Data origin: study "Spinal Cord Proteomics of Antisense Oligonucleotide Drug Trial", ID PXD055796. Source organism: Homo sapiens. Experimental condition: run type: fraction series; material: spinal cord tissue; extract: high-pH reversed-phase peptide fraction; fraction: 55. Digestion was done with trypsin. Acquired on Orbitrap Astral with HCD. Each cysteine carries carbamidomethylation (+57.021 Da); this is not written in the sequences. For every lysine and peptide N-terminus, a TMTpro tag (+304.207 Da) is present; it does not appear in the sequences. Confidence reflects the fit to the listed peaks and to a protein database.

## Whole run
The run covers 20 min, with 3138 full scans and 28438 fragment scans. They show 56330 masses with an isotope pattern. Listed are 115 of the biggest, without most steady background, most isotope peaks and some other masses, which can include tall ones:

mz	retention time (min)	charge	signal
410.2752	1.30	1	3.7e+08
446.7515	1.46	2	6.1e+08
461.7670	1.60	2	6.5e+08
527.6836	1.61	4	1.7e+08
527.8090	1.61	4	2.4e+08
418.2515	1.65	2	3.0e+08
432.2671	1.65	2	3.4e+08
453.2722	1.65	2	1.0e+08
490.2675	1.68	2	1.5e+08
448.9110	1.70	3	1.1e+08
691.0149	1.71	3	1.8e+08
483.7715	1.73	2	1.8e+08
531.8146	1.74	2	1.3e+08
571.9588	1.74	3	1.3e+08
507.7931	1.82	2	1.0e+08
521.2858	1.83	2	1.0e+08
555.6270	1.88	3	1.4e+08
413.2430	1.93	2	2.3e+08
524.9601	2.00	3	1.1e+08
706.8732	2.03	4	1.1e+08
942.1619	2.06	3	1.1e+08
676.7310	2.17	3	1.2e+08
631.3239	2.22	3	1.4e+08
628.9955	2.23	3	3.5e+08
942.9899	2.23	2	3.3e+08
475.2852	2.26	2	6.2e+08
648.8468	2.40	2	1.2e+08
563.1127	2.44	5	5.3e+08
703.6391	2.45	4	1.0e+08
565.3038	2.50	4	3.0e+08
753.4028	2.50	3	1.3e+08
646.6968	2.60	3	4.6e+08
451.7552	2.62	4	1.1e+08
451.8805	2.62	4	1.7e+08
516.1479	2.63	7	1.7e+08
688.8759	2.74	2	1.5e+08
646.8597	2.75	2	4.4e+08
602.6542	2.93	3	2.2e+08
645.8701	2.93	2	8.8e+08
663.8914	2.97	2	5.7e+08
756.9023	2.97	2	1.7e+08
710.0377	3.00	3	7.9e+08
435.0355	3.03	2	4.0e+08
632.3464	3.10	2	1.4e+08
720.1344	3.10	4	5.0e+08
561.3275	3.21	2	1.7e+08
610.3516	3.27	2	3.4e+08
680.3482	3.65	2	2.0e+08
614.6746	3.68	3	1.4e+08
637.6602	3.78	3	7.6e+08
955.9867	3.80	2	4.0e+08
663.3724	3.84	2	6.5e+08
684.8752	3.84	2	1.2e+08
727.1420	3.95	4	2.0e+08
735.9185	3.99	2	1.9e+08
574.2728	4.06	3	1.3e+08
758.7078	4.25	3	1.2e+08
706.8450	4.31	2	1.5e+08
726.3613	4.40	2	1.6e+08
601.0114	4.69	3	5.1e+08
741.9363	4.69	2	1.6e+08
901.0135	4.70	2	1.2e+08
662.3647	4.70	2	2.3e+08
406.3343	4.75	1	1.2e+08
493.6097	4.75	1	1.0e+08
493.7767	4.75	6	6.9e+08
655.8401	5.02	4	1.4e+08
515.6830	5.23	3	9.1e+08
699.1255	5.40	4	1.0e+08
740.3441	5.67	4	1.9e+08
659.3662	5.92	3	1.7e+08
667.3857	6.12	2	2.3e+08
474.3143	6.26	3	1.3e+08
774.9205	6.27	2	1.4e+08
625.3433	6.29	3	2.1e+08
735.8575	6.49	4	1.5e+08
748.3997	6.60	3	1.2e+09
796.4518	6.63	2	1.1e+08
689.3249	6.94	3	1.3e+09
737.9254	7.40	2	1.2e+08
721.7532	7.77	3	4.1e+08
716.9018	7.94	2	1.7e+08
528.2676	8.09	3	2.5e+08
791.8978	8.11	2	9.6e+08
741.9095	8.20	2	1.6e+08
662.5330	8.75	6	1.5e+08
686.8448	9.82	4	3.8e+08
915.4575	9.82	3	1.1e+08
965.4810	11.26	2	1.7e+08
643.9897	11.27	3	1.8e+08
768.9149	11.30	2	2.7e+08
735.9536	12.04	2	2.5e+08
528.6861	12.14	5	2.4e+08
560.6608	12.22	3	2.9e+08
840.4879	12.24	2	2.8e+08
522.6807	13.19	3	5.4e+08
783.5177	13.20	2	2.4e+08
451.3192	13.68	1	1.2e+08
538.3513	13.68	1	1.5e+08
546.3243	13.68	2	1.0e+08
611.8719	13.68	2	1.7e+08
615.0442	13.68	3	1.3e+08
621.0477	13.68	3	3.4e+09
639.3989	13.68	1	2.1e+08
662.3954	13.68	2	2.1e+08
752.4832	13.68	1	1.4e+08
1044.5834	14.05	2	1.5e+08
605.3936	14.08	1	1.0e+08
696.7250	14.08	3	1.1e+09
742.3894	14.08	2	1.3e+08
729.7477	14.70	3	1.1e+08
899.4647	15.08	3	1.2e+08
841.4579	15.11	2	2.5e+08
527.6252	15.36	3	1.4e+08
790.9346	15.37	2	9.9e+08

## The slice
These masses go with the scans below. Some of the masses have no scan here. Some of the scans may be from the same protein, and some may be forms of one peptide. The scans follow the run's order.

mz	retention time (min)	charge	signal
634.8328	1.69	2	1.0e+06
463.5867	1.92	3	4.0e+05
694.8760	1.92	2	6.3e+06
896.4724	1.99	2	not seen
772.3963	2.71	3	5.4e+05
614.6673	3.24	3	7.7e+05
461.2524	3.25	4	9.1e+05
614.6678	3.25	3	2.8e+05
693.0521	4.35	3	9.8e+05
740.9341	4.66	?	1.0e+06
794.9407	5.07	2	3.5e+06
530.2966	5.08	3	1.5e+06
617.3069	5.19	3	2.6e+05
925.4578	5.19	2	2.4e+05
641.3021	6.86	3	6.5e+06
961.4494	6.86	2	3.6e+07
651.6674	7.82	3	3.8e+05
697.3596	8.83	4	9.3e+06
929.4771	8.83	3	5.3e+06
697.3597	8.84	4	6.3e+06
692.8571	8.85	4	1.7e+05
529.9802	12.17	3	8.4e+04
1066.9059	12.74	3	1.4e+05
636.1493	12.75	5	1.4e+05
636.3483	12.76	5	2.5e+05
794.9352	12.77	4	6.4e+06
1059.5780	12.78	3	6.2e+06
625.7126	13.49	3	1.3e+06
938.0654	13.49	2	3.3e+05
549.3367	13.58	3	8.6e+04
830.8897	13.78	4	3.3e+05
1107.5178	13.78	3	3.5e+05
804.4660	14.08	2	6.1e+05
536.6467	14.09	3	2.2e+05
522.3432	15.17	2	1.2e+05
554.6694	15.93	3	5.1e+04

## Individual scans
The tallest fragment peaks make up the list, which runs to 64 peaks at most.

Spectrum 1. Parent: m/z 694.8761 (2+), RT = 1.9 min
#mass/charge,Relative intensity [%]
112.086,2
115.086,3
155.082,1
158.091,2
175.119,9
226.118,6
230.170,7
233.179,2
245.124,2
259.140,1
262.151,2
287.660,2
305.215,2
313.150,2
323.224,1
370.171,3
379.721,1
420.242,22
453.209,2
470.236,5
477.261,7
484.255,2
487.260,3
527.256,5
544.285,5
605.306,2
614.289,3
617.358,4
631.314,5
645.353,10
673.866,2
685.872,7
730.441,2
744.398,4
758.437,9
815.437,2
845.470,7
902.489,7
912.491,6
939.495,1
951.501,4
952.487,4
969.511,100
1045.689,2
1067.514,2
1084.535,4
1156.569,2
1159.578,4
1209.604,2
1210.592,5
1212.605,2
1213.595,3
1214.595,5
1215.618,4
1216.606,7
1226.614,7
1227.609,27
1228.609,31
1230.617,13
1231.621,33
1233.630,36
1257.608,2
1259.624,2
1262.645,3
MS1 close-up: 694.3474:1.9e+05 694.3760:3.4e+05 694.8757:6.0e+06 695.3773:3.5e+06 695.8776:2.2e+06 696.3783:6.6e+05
Ion assignments: [(112.086, "immonium R-NH3"), (155.082, "int. GP"), (158.091, "y1-NH3"), (175.119, "y1"), (226.118, "int. PQ"), (245.124, "y2-NH3"), (262.151, "y2"), (305.215, "whole tag"), (313.150, "int. PQS"), (370.171, "int. SGPQ"), (420.242, "b1"), (470.236, "y4-NH3"), (477.261, "b2"), (487.260, "y4"), (527.256, "y5-NH3"), (544.285, "y5"), (614.289, "y6-NH3"), (617.358, "a4"), (631.314, "y6"), (645.353, "b4"), (685.872, "p-H2O++"), (730.441, "a5"), (744.398, "y7"), (758.437, "b5"), (815.437, "y8"), (845.470, "b6"), (902.489, "b7"), (912.491, "y9"), (951.501, "y10-H2O"), (952.487, "y10-NH3"), (969.511, "y10")]
Best match: DGPALSGPQSR
Confidence: confident
Source protein: Thymidine phosphorylase (TYMP, P19971)

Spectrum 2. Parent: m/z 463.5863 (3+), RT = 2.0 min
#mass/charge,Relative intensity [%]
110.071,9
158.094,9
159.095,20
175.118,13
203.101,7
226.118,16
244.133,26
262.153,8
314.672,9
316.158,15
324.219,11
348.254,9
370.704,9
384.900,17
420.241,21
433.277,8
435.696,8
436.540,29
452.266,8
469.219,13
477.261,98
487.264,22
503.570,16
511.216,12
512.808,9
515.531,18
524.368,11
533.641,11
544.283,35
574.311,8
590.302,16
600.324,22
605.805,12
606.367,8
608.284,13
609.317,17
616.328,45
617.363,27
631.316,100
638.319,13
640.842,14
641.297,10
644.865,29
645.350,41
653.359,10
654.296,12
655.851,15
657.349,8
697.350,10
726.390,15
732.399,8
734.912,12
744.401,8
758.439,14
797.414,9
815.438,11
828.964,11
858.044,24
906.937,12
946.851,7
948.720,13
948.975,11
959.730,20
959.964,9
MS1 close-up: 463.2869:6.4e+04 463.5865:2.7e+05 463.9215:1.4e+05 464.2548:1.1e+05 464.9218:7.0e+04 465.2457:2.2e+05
Same neutral mass as scan 1, at another charge and at about the same time. The peaks in common include scan 1's b5, y1, y2, y4, y5, y6, y7 and y8.
Ion assignments: [(158.094, "y1-NH3"), (175.118, "y1"), (226.118, "int. PQ"), (244.133, "y4++"), (262.153, "y2"), (316.158, "y6++"), (420.241, "b1"), (477.261, "b2"), (487.264, "y4"), (544.283, "y5"), (574.311, "b3"), (631.316, "y6"), (645.350, "b4"), (726.390, "y7-H2O"), (744.401, "y7"), (758.439, "b5"), (797.414, "y8-H2O"), (815.438, "y8")]
Best match: DGPALSGPQSR
Confidence: confident
Source protein: Thymidine phosphorylase (TYMP, P19971)

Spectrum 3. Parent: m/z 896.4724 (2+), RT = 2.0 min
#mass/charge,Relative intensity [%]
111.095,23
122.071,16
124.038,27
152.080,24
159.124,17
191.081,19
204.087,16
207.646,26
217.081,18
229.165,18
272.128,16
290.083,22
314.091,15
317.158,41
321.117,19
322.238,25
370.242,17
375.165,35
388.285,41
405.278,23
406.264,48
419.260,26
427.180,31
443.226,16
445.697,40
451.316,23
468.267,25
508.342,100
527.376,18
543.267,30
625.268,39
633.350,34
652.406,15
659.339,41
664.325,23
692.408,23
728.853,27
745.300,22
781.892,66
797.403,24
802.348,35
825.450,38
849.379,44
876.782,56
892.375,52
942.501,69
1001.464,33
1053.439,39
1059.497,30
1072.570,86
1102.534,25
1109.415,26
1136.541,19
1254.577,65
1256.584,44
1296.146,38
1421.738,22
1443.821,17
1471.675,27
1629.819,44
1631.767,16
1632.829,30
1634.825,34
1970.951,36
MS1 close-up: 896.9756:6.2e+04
Ion assignments: [(406.264, "a1"), (451.316, "y1"), (508.342, "y2"), (633.350, "b3"), (1072.570, "y7")]
Best match: EQASDTANYGK
Confidence: probable
Source protein: Telomerase-binding protein EST1A (SMG6, Q86US8)

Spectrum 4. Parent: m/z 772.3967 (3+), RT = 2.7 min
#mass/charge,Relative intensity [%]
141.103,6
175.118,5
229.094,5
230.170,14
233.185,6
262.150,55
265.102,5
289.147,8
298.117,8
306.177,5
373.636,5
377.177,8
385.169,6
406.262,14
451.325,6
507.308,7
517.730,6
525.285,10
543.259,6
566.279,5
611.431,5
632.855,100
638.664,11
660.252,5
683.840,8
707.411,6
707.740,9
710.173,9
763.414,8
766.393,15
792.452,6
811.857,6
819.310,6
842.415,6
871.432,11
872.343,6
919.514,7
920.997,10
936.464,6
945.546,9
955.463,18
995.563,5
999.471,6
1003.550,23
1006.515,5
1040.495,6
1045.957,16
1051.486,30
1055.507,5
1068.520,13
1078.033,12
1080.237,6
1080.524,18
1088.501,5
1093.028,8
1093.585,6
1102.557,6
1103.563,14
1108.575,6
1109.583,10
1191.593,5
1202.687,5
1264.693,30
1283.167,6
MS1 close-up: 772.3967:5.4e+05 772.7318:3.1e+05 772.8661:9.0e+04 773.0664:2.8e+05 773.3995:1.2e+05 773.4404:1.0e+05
Ion assignments: [(175.118, "y1"), (262.150, "y2"), (377.177, "y3"), (385.169, "int. DPAT"), (406.262, "b1"), (507.308, "b2"), (632.855, "y8++"), (766.393, "p-H2O+++"), (792.452, "y4-NH3"), (936.464, "b6"), (955.463, "y14++"), (995.563, "y5"), (1003.550, "int. PATWKN[Deamidated]"), (1051.486, "b7"), (1264.693, "y8")]
Best match: TTGEENDPATWKN[Deamidated]SR
Confidence: confident
Source protein: Isoform 6 of Dynamin-1-like protein (DNM1L, O00429-6)

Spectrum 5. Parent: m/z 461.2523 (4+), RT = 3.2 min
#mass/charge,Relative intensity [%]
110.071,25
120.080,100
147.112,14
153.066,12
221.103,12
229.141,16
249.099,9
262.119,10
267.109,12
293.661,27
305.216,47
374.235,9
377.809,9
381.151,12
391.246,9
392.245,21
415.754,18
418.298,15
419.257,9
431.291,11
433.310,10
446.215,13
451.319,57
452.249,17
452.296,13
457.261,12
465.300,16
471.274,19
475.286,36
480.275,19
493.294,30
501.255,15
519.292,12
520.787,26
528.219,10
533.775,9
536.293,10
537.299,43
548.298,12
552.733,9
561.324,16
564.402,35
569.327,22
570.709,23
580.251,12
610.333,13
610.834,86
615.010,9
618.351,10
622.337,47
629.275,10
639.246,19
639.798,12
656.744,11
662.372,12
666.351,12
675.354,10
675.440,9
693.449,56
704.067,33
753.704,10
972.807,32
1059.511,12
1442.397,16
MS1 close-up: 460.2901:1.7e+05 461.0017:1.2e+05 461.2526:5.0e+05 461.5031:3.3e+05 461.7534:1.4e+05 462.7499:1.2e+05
Ion assignments: [(110.071, "immonium H"), (120.080, "immonium F"), (249.099, "int. EH-H2O"), (262.119, "int. FN"), (267.109, "int. EH"), (305.216, "whole tag"), (381.151, "int. NEH"), (392.245, "b1"), (415.754, "y4++"), (433.310, "y1-H2O"), (451.319, "y1"), (465.300, "a2"), (471.274, "y5-H2O++"), (475.286, "b2-H2O"), (480.275, "y5++"), (493.294, "b2"), (528.219, "int. FNEH"), (537.299, "y6++"), (564.402, "y2"), (610.834, "y7++"), (622.337, "b3"), (639.798, "b8++"), (666.351, "y8-H2O++"), (675.354, "y8++"), (675.440, "y3-H2O"), (693.449, "y3")]
Best match: STEFNEHELK
Confidence: confident
Source protein: Visinin-like protein 1 (VSNL1, P62760)

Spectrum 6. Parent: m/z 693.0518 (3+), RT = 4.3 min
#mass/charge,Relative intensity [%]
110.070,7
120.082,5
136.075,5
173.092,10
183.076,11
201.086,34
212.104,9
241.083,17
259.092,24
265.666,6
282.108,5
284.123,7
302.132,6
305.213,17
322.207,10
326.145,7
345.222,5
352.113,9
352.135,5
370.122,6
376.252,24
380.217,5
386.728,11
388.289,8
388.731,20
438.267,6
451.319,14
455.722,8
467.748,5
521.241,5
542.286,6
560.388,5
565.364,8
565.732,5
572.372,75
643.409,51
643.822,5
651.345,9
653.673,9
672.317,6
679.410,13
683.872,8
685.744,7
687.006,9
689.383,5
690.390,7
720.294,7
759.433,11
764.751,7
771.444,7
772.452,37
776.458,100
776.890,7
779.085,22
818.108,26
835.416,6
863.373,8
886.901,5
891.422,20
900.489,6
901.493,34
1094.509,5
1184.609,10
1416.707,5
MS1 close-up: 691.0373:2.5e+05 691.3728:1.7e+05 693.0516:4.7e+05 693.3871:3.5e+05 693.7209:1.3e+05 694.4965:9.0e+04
Ion assignments: [(173.092, "int. AT"), (183.076, "int. AE-H2O"), (201.086, "int. AE"), (212.104, "int. PN"), (241.083, "int. EE-H2O"), (259.092, "int. EE"), (284.123, "int. EAT-H2O"), (302.132, "int. EAT"), (305.213, "whole tag"), (326.145, "int. PNN"), (376.252, "b1"), (380.217, "y4-NH3++"), (388.731, "y4++"), (438.267, "y5++"), (451.319, "y1"), (565.364, "y2"), (572.372, "b3"), (643.409, "b4"), (679.410, "y3"), (759.433, "y4-NH3"), (772.452, "b5"), (776.458, "y4"), (901.493, "b6"), (1184.609, "b9-H2O")]
Best match: APVAEEEATVPNNK
Confidence: confident
Source protein: L-lactate dehydrogenase B chain (LDHB, P07195)

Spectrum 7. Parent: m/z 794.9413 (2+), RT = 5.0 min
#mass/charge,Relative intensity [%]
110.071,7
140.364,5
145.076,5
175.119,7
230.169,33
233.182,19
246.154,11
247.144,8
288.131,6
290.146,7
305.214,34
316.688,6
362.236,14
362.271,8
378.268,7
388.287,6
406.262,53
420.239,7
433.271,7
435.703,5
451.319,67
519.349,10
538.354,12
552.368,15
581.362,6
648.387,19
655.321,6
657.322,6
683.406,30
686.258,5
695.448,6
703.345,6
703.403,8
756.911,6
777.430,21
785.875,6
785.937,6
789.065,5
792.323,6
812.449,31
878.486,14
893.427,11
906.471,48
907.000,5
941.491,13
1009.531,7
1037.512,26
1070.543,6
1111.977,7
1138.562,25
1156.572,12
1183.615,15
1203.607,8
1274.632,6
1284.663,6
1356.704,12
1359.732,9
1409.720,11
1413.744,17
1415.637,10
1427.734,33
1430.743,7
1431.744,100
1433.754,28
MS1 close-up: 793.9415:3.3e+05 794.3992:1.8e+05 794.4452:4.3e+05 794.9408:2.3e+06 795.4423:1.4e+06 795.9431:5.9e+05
Ion assignments: [(305.214, "whole tag"), (378.268, "a1"), (406.262, "b1"), (451.319, "y1"), (519.349, "b2"), (552.368, "y2"), (648.387, "b3"), (683.406, "y3"), (777.430, "b4"), (785.937, "p-H2O++"), (812.449, "y4"), (906.471, "b5"), (941.491, "y5"), (1037.512, "b6"), (1070.543, "y6"), (1138.562, "b7"), (1183.615, "y7")]
Best match: TLEEEMTK
Confidence: confident
Source protein: Protein disulfide-isomerase (P4HB, P07237)

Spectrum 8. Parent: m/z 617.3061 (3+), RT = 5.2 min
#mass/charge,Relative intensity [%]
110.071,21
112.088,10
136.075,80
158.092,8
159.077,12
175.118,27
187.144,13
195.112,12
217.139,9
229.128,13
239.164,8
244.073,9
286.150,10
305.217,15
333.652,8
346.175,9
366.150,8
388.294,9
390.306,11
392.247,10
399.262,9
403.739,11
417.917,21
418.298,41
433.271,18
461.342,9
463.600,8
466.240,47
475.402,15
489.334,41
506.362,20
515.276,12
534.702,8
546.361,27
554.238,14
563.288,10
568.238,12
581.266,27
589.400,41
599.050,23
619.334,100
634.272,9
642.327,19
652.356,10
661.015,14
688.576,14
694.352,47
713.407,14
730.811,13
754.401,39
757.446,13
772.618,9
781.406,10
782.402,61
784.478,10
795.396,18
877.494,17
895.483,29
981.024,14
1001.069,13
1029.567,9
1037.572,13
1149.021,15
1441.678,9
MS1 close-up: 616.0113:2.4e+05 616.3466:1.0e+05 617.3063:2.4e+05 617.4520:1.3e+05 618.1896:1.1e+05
Ion assignments: [(112.088, "immonium R-NH3"), (136.075, "immonium Y"), (158.092, "y1-NH3"), (175.118, "y1"), (286.150, "y2-NH3"), (433.271, "b1"), (466.240, "y3"), (581.266, "y4"), (619.334, "b3"), (694.352, "y5"), (754.401, "a4"), (782.402, "b4"), (795.396, "y6"), (895.483, "b5")]
Best match: QGEYICTLDYQR
Confidence: confident
Source protein: Actin-binding LIM protein 2 (ABLIM2, Q6H8Q1)

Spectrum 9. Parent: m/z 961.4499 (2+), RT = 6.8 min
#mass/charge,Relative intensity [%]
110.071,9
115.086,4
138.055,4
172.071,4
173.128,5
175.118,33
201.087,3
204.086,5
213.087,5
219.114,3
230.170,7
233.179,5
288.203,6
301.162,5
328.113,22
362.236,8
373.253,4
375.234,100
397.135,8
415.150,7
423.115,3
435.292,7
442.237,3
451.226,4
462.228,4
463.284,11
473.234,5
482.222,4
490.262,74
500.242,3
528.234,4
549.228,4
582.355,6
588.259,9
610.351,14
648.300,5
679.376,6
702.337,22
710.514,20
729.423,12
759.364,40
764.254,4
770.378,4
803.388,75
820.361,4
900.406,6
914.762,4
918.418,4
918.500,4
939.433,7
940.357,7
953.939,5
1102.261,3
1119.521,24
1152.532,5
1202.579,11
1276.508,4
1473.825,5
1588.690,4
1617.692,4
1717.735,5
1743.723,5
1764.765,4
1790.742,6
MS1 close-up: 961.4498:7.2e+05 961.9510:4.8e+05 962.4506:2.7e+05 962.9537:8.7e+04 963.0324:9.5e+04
Ion assignments: [(175.118, "y1"), (213.087, "int. PD"), (288.203, "y2"), (328.113, "int. PDD"), (362.236, "b1"), (375.234, "y3"), (435.292, "a2"), (463.284, "b2"), (473.234, "y4-NH3"), (490.262, "y4"), (582.355, "a3"), (588.259, "y5-NH3"), (610.351, "b3"), (702.337, "y6"), (770.378, "b4"), (803.388, "y7"), (900.406, "y8-H2O"), (918.418, "y8"), (1119.521, "b7")]
Best match: GTFCSFDTPDDSIR
Confidence: confident
Source protein: 4-aminobutyrate aminotransferase, mitochondrial (ABAT, P80404)

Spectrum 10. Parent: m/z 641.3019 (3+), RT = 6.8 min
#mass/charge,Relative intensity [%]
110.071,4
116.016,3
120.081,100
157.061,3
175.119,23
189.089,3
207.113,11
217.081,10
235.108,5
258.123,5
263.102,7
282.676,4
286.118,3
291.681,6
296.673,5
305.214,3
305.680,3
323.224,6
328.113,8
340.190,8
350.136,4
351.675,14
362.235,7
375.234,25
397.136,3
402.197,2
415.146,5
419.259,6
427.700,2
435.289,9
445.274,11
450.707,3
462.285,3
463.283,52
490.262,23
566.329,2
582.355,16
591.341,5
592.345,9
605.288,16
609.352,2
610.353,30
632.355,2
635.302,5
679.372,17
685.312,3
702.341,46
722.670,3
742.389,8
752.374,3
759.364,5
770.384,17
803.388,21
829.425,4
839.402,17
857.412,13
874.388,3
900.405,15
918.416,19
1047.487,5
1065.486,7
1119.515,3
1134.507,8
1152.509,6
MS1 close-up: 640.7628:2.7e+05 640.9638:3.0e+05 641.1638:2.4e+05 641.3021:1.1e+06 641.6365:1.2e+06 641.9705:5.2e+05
The same neutral mass as scan 9, in a different charge state and at about the same time. Shared peaks include that scan's b4, b7, y1, y3, y4, y6, y7 and y8.
Ion assignments: [(120.081, "immonium F"), (175.119, "y1"), (189.089, "int. DT-CO"), (207.113, "int. SF-CO"), (217.081, "int. DT"), (235.108, "int. SF"), (263.102, "int. FD"), (305.214, "whole tag"), (328.113, "int. PDD"), (350.136, "int. SFD"), (351.675, "y6++"), (362.235, "b1"), (375.234, "y3"), (402.197, "y7++"), (415.146, "int. PDDS"), (435.289, "a2"), (445.274, "b2-H2O"), (450.707, "y8-H2O++"), (463.283, "b2"), (490.262, "y4"), (582.355, "a3"), (592.345, "b3-H2O"), (605.288, "y5"), (610.353, "b3"), (635.302, "p-H2O+++"), (685.312, "y6-NH3"), (702.341, "y6"), (742.389, "a4"), (752.374, "b4-H2O"), (770.384, "b4"), (803.388, "y7"), (829.425, "a5"), (839.402, "b5-H2O"), (857.412, "b5"), (900.405, "y8-H2O"), (918.416, "y8"), (1065.486, "y9"), (1119.515, "b7"), (1134.507, "y10-H2O"), (1152.509, "y10")]
Best match: GTFCSFDTPDDSIR
Confidence: confident
Source protein: 4-aminobutyrate aminotransferase, mitochondrial (ABAT, P80404)

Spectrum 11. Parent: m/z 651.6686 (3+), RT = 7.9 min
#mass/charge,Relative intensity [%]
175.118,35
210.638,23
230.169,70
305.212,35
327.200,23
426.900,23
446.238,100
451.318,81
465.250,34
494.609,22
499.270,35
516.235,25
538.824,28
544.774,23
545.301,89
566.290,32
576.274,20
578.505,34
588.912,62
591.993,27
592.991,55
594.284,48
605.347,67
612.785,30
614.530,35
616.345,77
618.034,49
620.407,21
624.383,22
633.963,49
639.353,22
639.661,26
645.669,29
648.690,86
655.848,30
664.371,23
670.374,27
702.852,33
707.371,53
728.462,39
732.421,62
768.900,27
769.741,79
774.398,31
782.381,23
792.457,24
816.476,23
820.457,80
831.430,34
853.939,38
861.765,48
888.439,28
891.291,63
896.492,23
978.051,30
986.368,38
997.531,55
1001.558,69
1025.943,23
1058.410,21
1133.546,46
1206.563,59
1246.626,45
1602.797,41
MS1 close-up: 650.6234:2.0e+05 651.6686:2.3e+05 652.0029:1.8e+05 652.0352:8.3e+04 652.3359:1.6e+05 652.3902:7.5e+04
Ion assignments: [(175.118, "y1"), (305.212, "whole tag"), (446.238, "y4"), (465.250, "b1"), (545.301, "y5"), (566.290, "a2"), (576.274, "b2-H2O"), (594.284, "b2"), (616.345, "y6"), (645.669, "p-H2O+++"), (707.371, "b3"), (792.457, "a4"), (820.457, "b4"), (1133.546, "y11"), (1206.563, "b8-H2O"), (1246.626, "y12")]
Best match: CELLSDDSLAVSSPR
Confidence: confident
Source protein: Acylamino-acid-releasing enzyme (APEH, P13798)

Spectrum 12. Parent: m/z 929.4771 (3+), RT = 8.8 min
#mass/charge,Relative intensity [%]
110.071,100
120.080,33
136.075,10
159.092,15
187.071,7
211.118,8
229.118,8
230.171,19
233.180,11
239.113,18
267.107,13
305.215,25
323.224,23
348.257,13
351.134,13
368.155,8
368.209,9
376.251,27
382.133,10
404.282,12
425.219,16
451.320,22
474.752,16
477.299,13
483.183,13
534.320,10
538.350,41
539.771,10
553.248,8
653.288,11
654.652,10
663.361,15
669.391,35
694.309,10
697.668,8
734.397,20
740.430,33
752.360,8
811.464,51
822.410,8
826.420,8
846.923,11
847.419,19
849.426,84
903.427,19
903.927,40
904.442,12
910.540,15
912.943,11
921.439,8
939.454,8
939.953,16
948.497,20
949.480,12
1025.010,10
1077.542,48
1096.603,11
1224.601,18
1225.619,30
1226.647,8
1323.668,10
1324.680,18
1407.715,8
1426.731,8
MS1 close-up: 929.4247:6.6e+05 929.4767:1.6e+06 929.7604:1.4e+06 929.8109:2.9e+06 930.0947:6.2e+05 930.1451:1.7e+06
Ion assignments: [(110.071, "immonium H"), (120.080, "immonium F"), (187.071, "int. GE"), (211.118, "int. TH-CO"), (229.118, "int. VE"), (239.113, "int. TH"), (267.107, "int. HE"), (305.215, "whole tag"), (348.257, "a1"), (368.155, "int. THE"), (376.251, "b1"), (382.133, "int. HED"), (451.320, "y1"), (477.299, "b2"), (483.183, "int. THED"), (534.320, "b3"), (538.350, "y2"), (663.361, "b4"), (669.391, "y3"), (734.397, "b5"), (740.430, "y4"), (811.464, "y5"), (846.923, "y13-NH3++"), (847.419, "y13-NH3++ iso1"), (849.426, "b6"), (903.427, "b14++"), (903.927, "b14++ iso1"), (910.540, "y6"), (948.497, "b7"), (1077.542, "b8"), (1096.603, "y8"), (1224.601, "b9"), (1323.668, "b10")]
Best match: ATGEADVEFVTHEDAVAAMSK
Confidence: confident
Source protein: Heterogeneous nuclear ribonucleoprotein H3 (HNRNPH3, P31942)

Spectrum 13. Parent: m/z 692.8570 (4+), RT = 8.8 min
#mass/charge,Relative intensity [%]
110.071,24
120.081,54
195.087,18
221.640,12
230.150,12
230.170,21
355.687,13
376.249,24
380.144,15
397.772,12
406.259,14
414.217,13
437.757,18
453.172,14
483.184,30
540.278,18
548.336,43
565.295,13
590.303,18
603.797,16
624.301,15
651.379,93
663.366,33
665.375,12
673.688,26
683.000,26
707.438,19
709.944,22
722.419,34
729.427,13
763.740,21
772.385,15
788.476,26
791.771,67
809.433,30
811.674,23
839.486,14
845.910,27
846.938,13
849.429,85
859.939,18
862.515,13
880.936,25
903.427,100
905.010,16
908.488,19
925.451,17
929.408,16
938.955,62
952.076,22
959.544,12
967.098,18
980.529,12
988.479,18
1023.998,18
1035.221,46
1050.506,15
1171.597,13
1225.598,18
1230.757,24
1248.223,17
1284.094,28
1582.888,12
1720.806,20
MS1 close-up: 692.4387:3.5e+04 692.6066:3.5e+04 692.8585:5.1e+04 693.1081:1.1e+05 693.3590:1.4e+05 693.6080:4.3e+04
Ion assignments: [(110.071, "immonium H"), (120.081, "immonium F"), (376.249, "b1"), (437.757, "y6-H2O++"), (453.172, "int. HEDA"), (483.184, "int. THED"), (651.379, "y3"), (663.366, "b4"), (722.419, "y4"), (772.385, "b12-H2O++"), (845.910, "b13++"), (849.429, "b6"), (903.427, "b14++"), (938.955, "b15++"), (988.479, "b16++"), (1023.998, "b17++"), (1050.506, "b18-H2O++")]
Best match: ATGEADVEFVTHEDAVAAMS[Dehydrated]K
Confidence: possible
Source protein: Heterogeneous nuclear ribonucleoprotein H3 (HNRNPH3, P31942), if the peptide is right

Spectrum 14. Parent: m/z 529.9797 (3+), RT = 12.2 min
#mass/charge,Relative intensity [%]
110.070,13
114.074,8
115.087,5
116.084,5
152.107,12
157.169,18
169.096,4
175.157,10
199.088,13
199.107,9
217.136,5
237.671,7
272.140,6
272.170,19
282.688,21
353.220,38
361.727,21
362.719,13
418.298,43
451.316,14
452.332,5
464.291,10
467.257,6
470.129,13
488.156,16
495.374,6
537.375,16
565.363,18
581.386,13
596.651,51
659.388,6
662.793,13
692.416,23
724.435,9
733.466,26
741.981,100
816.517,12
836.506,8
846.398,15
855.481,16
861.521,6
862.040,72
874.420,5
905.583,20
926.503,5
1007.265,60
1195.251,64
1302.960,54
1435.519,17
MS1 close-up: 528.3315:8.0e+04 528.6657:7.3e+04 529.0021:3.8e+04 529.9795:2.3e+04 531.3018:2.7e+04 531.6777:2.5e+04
Ion assignments: [(362.719, "y3++"), (418.298, "b1"), (451.316, "y1"), (537.375, "a2"), (565.363, "b2"), (724.435, "y3"), (733.466, "b4"), (855.481, "y4"), (926.503, "y5")]
Best match: LFPAMLCK
Confidence: confident
Source protein: Acylamino-acid-releasing enzyme (APEH, P13798)

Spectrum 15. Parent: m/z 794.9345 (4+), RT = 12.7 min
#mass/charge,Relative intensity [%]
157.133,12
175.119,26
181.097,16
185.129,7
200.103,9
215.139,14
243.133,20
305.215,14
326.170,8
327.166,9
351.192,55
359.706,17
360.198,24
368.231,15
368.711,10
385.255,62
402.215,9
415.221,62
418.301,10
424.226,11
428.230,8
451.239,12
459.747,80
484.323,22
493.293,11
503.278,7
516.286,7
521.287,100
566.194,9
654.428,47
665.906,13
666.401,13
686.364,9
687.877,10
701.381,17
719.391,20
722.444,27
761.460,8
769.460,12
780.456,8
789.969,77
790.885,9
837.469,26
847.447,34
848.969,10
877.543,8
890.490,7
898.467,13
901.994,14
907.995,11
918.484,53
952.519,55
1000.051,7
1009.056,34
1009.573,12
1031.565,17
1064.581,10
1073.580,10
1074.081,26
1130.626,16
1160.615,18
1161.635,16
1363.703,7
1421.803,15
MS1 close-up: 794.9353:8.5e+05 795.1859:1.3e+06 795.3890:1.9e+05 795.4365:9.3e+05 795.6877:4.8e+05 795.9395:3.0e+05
Ion assignments: [(157.133, "int. AL-CO"), (175.119, "y1"), (185.129, "int. AL"), (200.103, "int. QA"), (215.139, "int. LT"), (243.133, "int. LE"), (305.215, "whole tag"), (327.166, "int. PTQ"), (368.231, "y3-NH3"), (385.255, "y3"), (484.323, "y4"), (493.293, "a2"), (503.278, "b2-H2O"), (521.287, "b2"), (654.428, "y6"), (665.906, "y9++"), (666.401, "y9++ iso1"), (701.381, "b4-H2O"), (719.391, "b4"), (722.444, "y10++"), (769.460, "y7"), (837.469, "y12++"), (847.447, "b5"), (890.490, "a6"), (901.994, "y13++"), (918.484, "b6"), (952.519, "y14++"), (1000.051, "y15-H2O++"), (1009.056, "y15++"), (1031.565, "b7"), (1064.581, "y16-H2O++"), (1073.580, "y16++"), (1160.615, "b8")]
Best match: SEPTQALELTEDDIKEDGIVPLR
Confidence: confident
Source protein: Thioredoxin-like protein 1 (TXNL1, O43396)

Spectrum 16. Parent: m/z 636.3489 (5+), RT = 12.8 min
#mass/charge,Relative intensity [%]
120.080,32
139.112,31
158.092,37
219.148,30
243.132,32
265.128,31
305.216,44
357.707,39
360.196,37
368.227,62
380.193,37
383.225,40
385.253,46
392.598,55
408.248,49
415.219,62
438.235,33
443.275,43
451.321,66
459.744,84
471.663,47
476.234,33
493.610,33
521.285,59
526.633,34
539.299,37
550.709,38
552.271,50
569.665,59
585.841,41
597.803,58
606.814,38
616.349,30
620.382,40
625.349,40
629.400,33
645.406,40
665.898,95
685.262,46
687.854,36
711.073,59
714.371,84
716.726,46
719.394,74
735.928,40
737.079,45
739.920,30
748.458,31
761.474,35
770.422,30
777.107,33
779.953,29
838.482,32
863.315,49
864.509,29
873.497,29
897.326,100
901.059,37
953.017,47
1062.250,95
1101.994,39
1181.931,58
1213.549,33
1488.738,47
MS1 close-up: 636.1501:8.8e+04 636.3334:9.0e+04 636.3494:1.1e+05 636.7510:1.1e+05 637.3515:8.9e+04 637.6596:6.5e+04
Ion assignments: [(158.092, "y1-NH3"), (368.227, "y3-NH3"), (385.253, "y3"), (521.285, "b2"), (665.898, "y9++"), (779.953, "y11++")]
Best match: SEPTQALELTEDDIKEDGIVPLR at M+1
Confidence: possible
Source protein: Thioredoxin-like protein 1 (TXNL1, O43396), if the peptide is right

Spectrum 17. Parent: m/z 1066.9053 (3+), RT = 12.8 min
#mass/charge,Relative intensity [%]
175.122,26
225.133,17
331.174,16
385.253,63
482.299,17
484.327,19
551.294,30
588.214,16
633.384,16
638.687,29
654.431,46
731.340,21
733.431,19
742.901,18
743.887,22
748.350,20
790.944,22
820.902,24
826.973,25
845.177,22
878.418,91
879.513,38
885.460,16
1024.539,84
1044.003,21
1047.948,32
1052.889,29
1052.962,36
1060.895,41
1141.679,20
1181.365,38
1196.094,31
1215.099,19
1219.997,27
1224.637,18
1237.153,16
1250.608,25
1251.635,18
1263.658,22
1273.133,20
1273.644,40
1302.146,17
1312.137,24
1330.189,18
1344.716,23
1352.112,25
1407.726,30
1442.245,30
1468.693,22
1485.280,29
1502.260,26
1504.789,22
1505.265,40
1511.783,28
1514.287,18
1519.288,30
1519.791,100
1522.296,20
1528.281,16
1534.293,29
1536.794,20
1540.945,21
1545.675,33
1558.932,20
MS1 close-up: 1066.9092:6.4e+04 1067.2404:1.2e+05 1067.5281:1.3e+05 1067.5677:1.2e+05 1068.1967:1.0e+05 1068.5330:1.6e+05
Ion assignments: [(175.122, "y1"), (385.253, "y3"), (484.327, "y4"), (654.431, "y6"), (1060.895, "p-H2O+++"), (1273.133, "b17++"), (1273.644, "b17++ iso1"), (1407.726, "b20++"), (1558.932, "y11")]
Best match: SEPTQALELTEDDIKEDGIVPLR plus a sodium ion in place of a proton (+21.982 Da), site not determined
Confidence: unlikely
Source protein: Thioredoxin-like protein 1 (TXNL1, O43396), if the peptide is right

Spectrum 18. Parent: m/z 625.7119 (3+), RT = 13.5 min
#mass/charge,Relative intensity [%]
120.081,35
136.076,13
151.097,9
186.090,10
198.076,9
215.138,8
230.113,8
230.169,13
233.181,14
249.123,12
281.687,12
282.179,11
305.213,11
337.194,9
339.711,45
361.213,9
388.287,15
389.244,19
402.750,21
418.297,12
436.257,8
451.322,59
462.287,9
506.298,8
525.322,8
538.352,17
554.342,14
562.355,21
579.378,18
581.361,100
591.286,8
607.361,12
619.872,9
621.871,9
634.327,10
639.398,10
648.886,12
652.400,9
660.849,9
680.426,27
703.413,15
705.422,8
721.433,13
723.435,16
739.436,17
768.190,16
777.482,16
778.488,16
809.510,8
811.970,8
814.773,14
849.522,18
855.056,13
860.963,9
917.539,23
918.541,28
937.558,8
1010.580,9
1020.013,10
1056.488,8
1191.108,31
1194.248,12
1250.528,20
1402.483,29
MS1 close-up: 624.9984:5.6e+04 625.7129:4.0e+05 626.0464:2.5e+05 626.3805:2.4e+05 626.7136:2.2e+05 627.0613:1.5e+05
Ion assignments: [(120.081, "immonium F"), (136.076, "immonium Y"), (305.213, "whole tag"), (418.297, "b1"), (451.322, "y1"), (562.355, "y2-NH3"), (579.378, "y2"), (581.361, "b2"), (680.426, "y3"), (777.482, "b4"), (917.539, "b6-H2O"), (1010.580, "y6-NH3")]
Best match: LYPVASLFTQK
Confidence: confident
Source protein: Pyruvate dehydrogenase phosphatase regulatory subunit, mitochondrial (PDPR, Q8NCN5)

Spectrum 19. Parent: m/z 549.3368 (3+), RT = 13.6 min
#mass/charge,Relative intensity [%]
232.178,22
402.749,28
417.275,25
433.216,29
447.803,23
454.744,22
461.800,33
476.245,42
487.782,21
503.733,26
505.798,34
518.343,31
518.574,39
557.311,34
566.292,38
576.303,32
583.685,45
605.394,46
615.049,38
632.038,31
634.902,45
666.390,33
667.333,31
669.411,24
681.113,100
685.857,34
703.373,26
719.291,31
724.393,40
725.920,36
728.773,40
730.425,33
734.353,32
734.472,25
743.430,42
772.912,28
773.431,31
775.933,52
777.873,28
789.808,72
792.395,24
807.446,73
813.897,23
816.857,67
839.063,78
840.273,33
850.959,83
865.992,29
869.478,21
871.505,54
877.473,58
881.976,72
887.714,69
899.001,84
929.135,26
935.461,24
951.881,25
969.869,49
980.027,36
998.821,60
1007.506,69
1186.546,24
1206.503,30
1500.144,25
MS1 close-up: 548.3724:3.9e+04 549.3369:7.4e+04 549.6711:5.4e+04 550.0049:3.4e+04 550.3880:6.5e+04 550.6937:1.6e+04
Ion assignments: none made
Best match: unassigned

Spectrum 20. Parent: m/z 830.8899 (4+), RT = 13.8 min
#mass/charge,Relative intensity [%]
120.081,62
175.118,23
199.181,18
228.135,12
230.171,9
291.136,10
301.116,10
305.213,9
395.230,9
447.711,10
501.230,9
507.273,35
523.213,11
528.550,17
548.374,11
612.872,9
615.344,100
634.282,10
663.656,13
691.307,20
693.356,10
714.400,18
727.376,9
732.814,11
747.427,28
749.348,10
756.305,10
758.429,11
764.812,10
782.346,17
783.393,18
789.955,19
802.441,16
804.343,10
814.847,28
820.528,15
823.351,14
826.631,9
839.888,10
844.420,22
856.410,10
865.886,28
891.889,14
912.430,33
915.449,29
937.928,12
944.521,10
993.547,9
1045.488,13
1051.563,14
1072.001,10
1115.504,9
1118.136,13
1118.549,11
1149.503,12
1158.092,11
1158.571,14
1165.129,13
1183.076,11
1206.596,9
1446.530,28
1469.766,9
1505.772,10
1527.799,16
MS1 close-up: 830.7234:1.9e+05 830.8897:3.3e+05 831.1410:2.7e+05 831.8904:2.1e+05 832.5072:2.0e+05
Ion assignments: [(120.081, "immonium F"), (175.118, "y1"), (301.116, "int. ENG"), (305.213, "whole tag"), (507.273, "b2"), (615.344, "y5"), (693.356, "y12-NH3++"), (783.393, "b4"), (826.631, "p-NH3++++"), (844.420, "y7"), (912.430, "b5"), (915.449, "y8")]
Best match: SDFEENGSM[Oxidation]DNVCLFLNLANDPTIER
Confidence: probable
Source protein: V-type proton ATPase subunit B, brain isoform (ATP6V1B2, P21281)

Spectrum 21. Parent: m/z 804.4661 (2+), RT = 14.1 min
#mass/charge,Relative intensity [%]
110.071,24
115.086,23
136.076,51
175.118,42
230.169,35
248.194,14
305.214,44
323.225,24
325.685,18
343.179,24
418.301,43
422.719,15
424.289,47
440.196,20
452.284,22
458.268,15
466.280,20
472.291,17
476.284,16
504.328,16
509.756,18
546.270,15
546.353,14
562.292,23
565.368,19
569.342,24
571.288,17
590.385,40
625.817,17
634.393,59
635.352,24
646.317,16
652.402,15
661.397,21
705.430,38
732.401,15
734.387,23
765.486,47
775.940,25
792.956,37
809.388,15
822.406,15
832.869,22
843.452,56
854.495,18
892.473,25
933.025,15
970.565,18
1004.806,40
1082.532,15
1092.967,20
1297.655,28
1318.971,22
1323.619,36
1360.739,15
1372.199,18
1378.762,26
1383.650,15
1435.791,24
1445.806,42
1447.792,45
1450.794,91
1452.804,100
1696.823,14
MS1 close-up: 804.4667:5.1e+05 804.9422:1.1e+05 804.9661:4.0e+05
Ion assignments: [(175.118, "y1"), (305.214, "whole tag"), (424.289, "a1"), (452.284, "b1"), (565.368, "b2"), (569.342, "y5-NH3"), (634.393, "b3-H2O"), (652.402, "b3"), (765.486, "b4"), (843.452, "y7")]
Best match: FLSLPCILNAR
Confidence: confident
Source protein: L-lactate dehydrogenase B chain (LDHB, P07195)

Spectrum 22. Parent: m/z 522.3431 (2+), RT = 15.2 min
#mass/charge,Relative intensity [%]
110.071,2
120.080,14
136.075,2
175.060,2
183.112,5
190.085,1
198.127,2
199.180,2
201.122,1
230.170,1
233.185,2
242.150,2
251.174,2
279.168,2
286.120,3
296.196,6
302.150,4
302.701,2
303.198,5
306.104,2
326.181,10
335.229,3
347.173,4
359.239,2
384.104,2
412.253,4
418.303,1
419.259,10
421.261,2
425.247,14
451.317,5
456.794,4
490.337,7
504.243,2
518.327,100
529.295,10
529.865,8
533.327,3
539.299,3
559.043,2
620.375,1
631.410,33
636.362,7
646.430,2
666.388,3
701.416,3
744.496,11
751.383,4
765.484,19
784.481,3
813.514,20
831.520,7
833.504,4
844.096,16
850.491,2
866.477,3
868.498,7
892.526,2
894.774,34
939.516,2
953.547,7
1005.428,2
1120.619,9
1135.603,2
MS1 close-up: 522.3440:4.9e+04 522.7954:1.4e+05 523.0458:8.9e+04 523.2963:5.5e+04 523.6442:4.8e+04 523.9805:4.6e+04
Ion assignments: none made
Best match: unassigned

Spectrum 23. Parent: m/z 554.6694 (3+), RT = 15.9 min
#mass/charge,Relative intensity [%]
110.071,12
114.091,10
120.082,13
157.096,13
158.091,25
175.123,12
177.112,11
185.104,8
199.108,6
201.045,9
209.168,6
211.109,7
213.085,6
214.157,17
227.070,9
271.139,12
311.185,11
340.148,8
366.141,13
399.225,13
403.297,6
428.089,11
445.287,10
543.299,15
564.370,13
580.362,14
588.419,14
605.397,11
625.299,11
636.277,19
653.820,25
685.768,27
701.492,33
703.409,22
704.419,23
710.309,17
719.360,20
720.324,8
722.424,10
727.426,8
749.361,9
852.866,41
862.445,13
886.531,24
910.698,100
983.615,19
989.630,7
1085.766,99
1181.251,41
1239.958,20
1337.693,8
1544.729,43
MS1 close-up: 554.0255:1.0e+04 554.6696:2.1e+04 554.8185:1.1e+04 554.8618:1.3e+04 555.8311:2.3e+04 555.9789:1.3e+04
Ion assignments: [(158.091, "y1-NH3"), (636.277, "y5"), (701.492, "b4"), (749.361, "y6"), (862.445, "y7")]
Best match: IAVLVLLNEMSR
Confidence: probable
Source protein: Anaphase-promoting complex subunit 5 (ANAPC5, Q9UJX4)

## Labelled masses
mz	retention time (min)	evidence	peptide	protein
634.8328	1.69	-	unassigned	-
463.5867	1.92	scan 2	DGPALSGPQSR	TYMP
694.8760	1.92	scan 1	DGPALSGPQSR	TYMP
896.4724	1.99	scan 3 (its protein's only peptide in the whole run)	EQASDTANYGK	SMG6 (rests on one peptide)
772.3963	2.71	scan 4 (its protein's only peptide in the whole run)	TTGEENDPATWKN[Deamidated]SR	DNM1L (rests on one peptide)
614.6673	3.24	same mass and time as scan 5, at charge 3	STEFNEHELK	VSNL1
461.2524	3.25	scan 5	STEFNEHELK	VSNL1
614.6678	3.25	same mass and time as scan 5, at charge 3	STEFNEHELK	VSNL1
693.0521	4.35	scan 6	APVAEEEATVPNNK	LDHB
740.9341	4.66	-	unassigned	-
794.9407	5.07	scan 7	TLEEEMTK	P4HB
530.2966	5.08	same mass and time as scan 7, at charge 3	TLEEEMTK	P4HB
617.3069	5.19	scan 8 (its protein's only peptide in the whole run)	QGEYICTLDYQR	ABLIM2 (rests on one peptide)
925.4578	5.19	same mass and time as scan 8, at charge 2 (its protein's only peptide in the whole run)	QGEYICTLDYQR	ABLIM2 (rests on one peptide)
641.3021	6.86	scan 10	GTFCSFDTPDDSIR	ABAT
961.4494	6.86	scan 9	GTFCSFDTPDDSIR	ABAT
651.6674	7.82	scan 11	CELLSDDSLAVSSPR	APEH
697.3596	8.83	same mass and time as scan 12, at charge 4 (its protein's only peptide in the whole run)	ATGEADVEFVTHEDAVAAMSK	HNRNPH3 (rests on one peptide)
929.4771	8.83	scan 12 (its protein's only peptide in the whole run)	ATGEADVEFVTHEDAVAAMSK	HNRNPH3 (rests on one peptide)
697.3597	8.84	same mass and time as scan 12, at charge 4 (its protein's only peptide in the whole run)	ATGEADVEFVTHEDAVAAMSK	HNRNPH3 (rests on one peptide)
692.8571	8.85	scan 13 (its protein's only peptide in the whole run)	ATGEADVEFVTHEDAVAAMS[Dehydrated]K (only a guess)	HNRNPH3, if the peptide is right (rests on one peptide)
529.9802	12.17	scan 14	LFPAMLCK	APEH
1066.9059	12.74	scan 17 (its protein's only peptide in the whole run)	SEPTQALELTEDDIKEDGIVPLR with a sodium ion in place of a proton (+21.982 Da) (unlocalised) (only a guess)	TXNL1, if the peptide is right (rests on one peptide)
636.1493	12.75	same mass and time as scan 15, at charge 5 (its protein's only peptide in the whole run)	SEPTQALELTEDDIKEDGIVPLR	TXNL1 (rests on one peptide)
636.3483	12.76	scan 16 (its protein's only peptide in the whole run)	SEPTQALELTEDDIKEDGIVPLR at M+1 (uncertain)	TXNL1, if the peptide is right (rests on one peptide)
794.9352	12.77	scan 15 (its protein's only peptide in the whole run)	SEPTQALELTEDDIKEDGIVPLR	TXNL1 (rests on one peptide)
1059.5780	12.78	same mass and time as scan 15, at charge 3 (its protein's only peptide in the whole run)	SEPTQALELTEDDIKEDGIVPLR	TXNL1 (rests on one peptide)
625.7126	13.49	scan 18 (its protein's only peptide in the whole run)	LYPVASLFTQK	PDPR (rests on one peptide)
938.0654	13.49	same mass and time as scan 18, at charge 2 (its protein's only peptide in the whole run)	LYPVASLFTQK	PDPR (rests on one peptide)
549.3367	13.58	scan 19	unassigned	-
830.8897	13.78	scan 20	SDFEENGSM[Oxidation]DNVCLFLNLANDPTIER	ATP6V1B2
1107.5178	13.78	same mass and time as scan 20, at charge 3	SDFEENGSM[Oxidation]DNVCLFLNLANDPTIER	ATP6V1B2
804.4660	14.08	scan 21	FLSLPCILNAR	LDHB
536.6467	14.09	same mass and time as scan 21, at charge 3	FLSLPCILNAR	LDHB
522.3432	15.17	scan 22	unassigned	-
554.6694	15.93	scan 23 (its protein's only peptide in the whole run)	IAVLVLLNEMSR	ANAPC5 (rests on one peptide)

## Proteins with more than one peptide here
- Scans 6 and 21: 2 peptides of L-lactate dehydrogenase B chain (LDHB, P07195). These scans cover residues 10-23 and 289-299 of its 334 residues.
- Scans 11 and 14: 2 peptides of Acylamino-acid-releasing enzyme (APEH, P13798). These scans cover residues 292-306 and 520-527 of its 732 residues.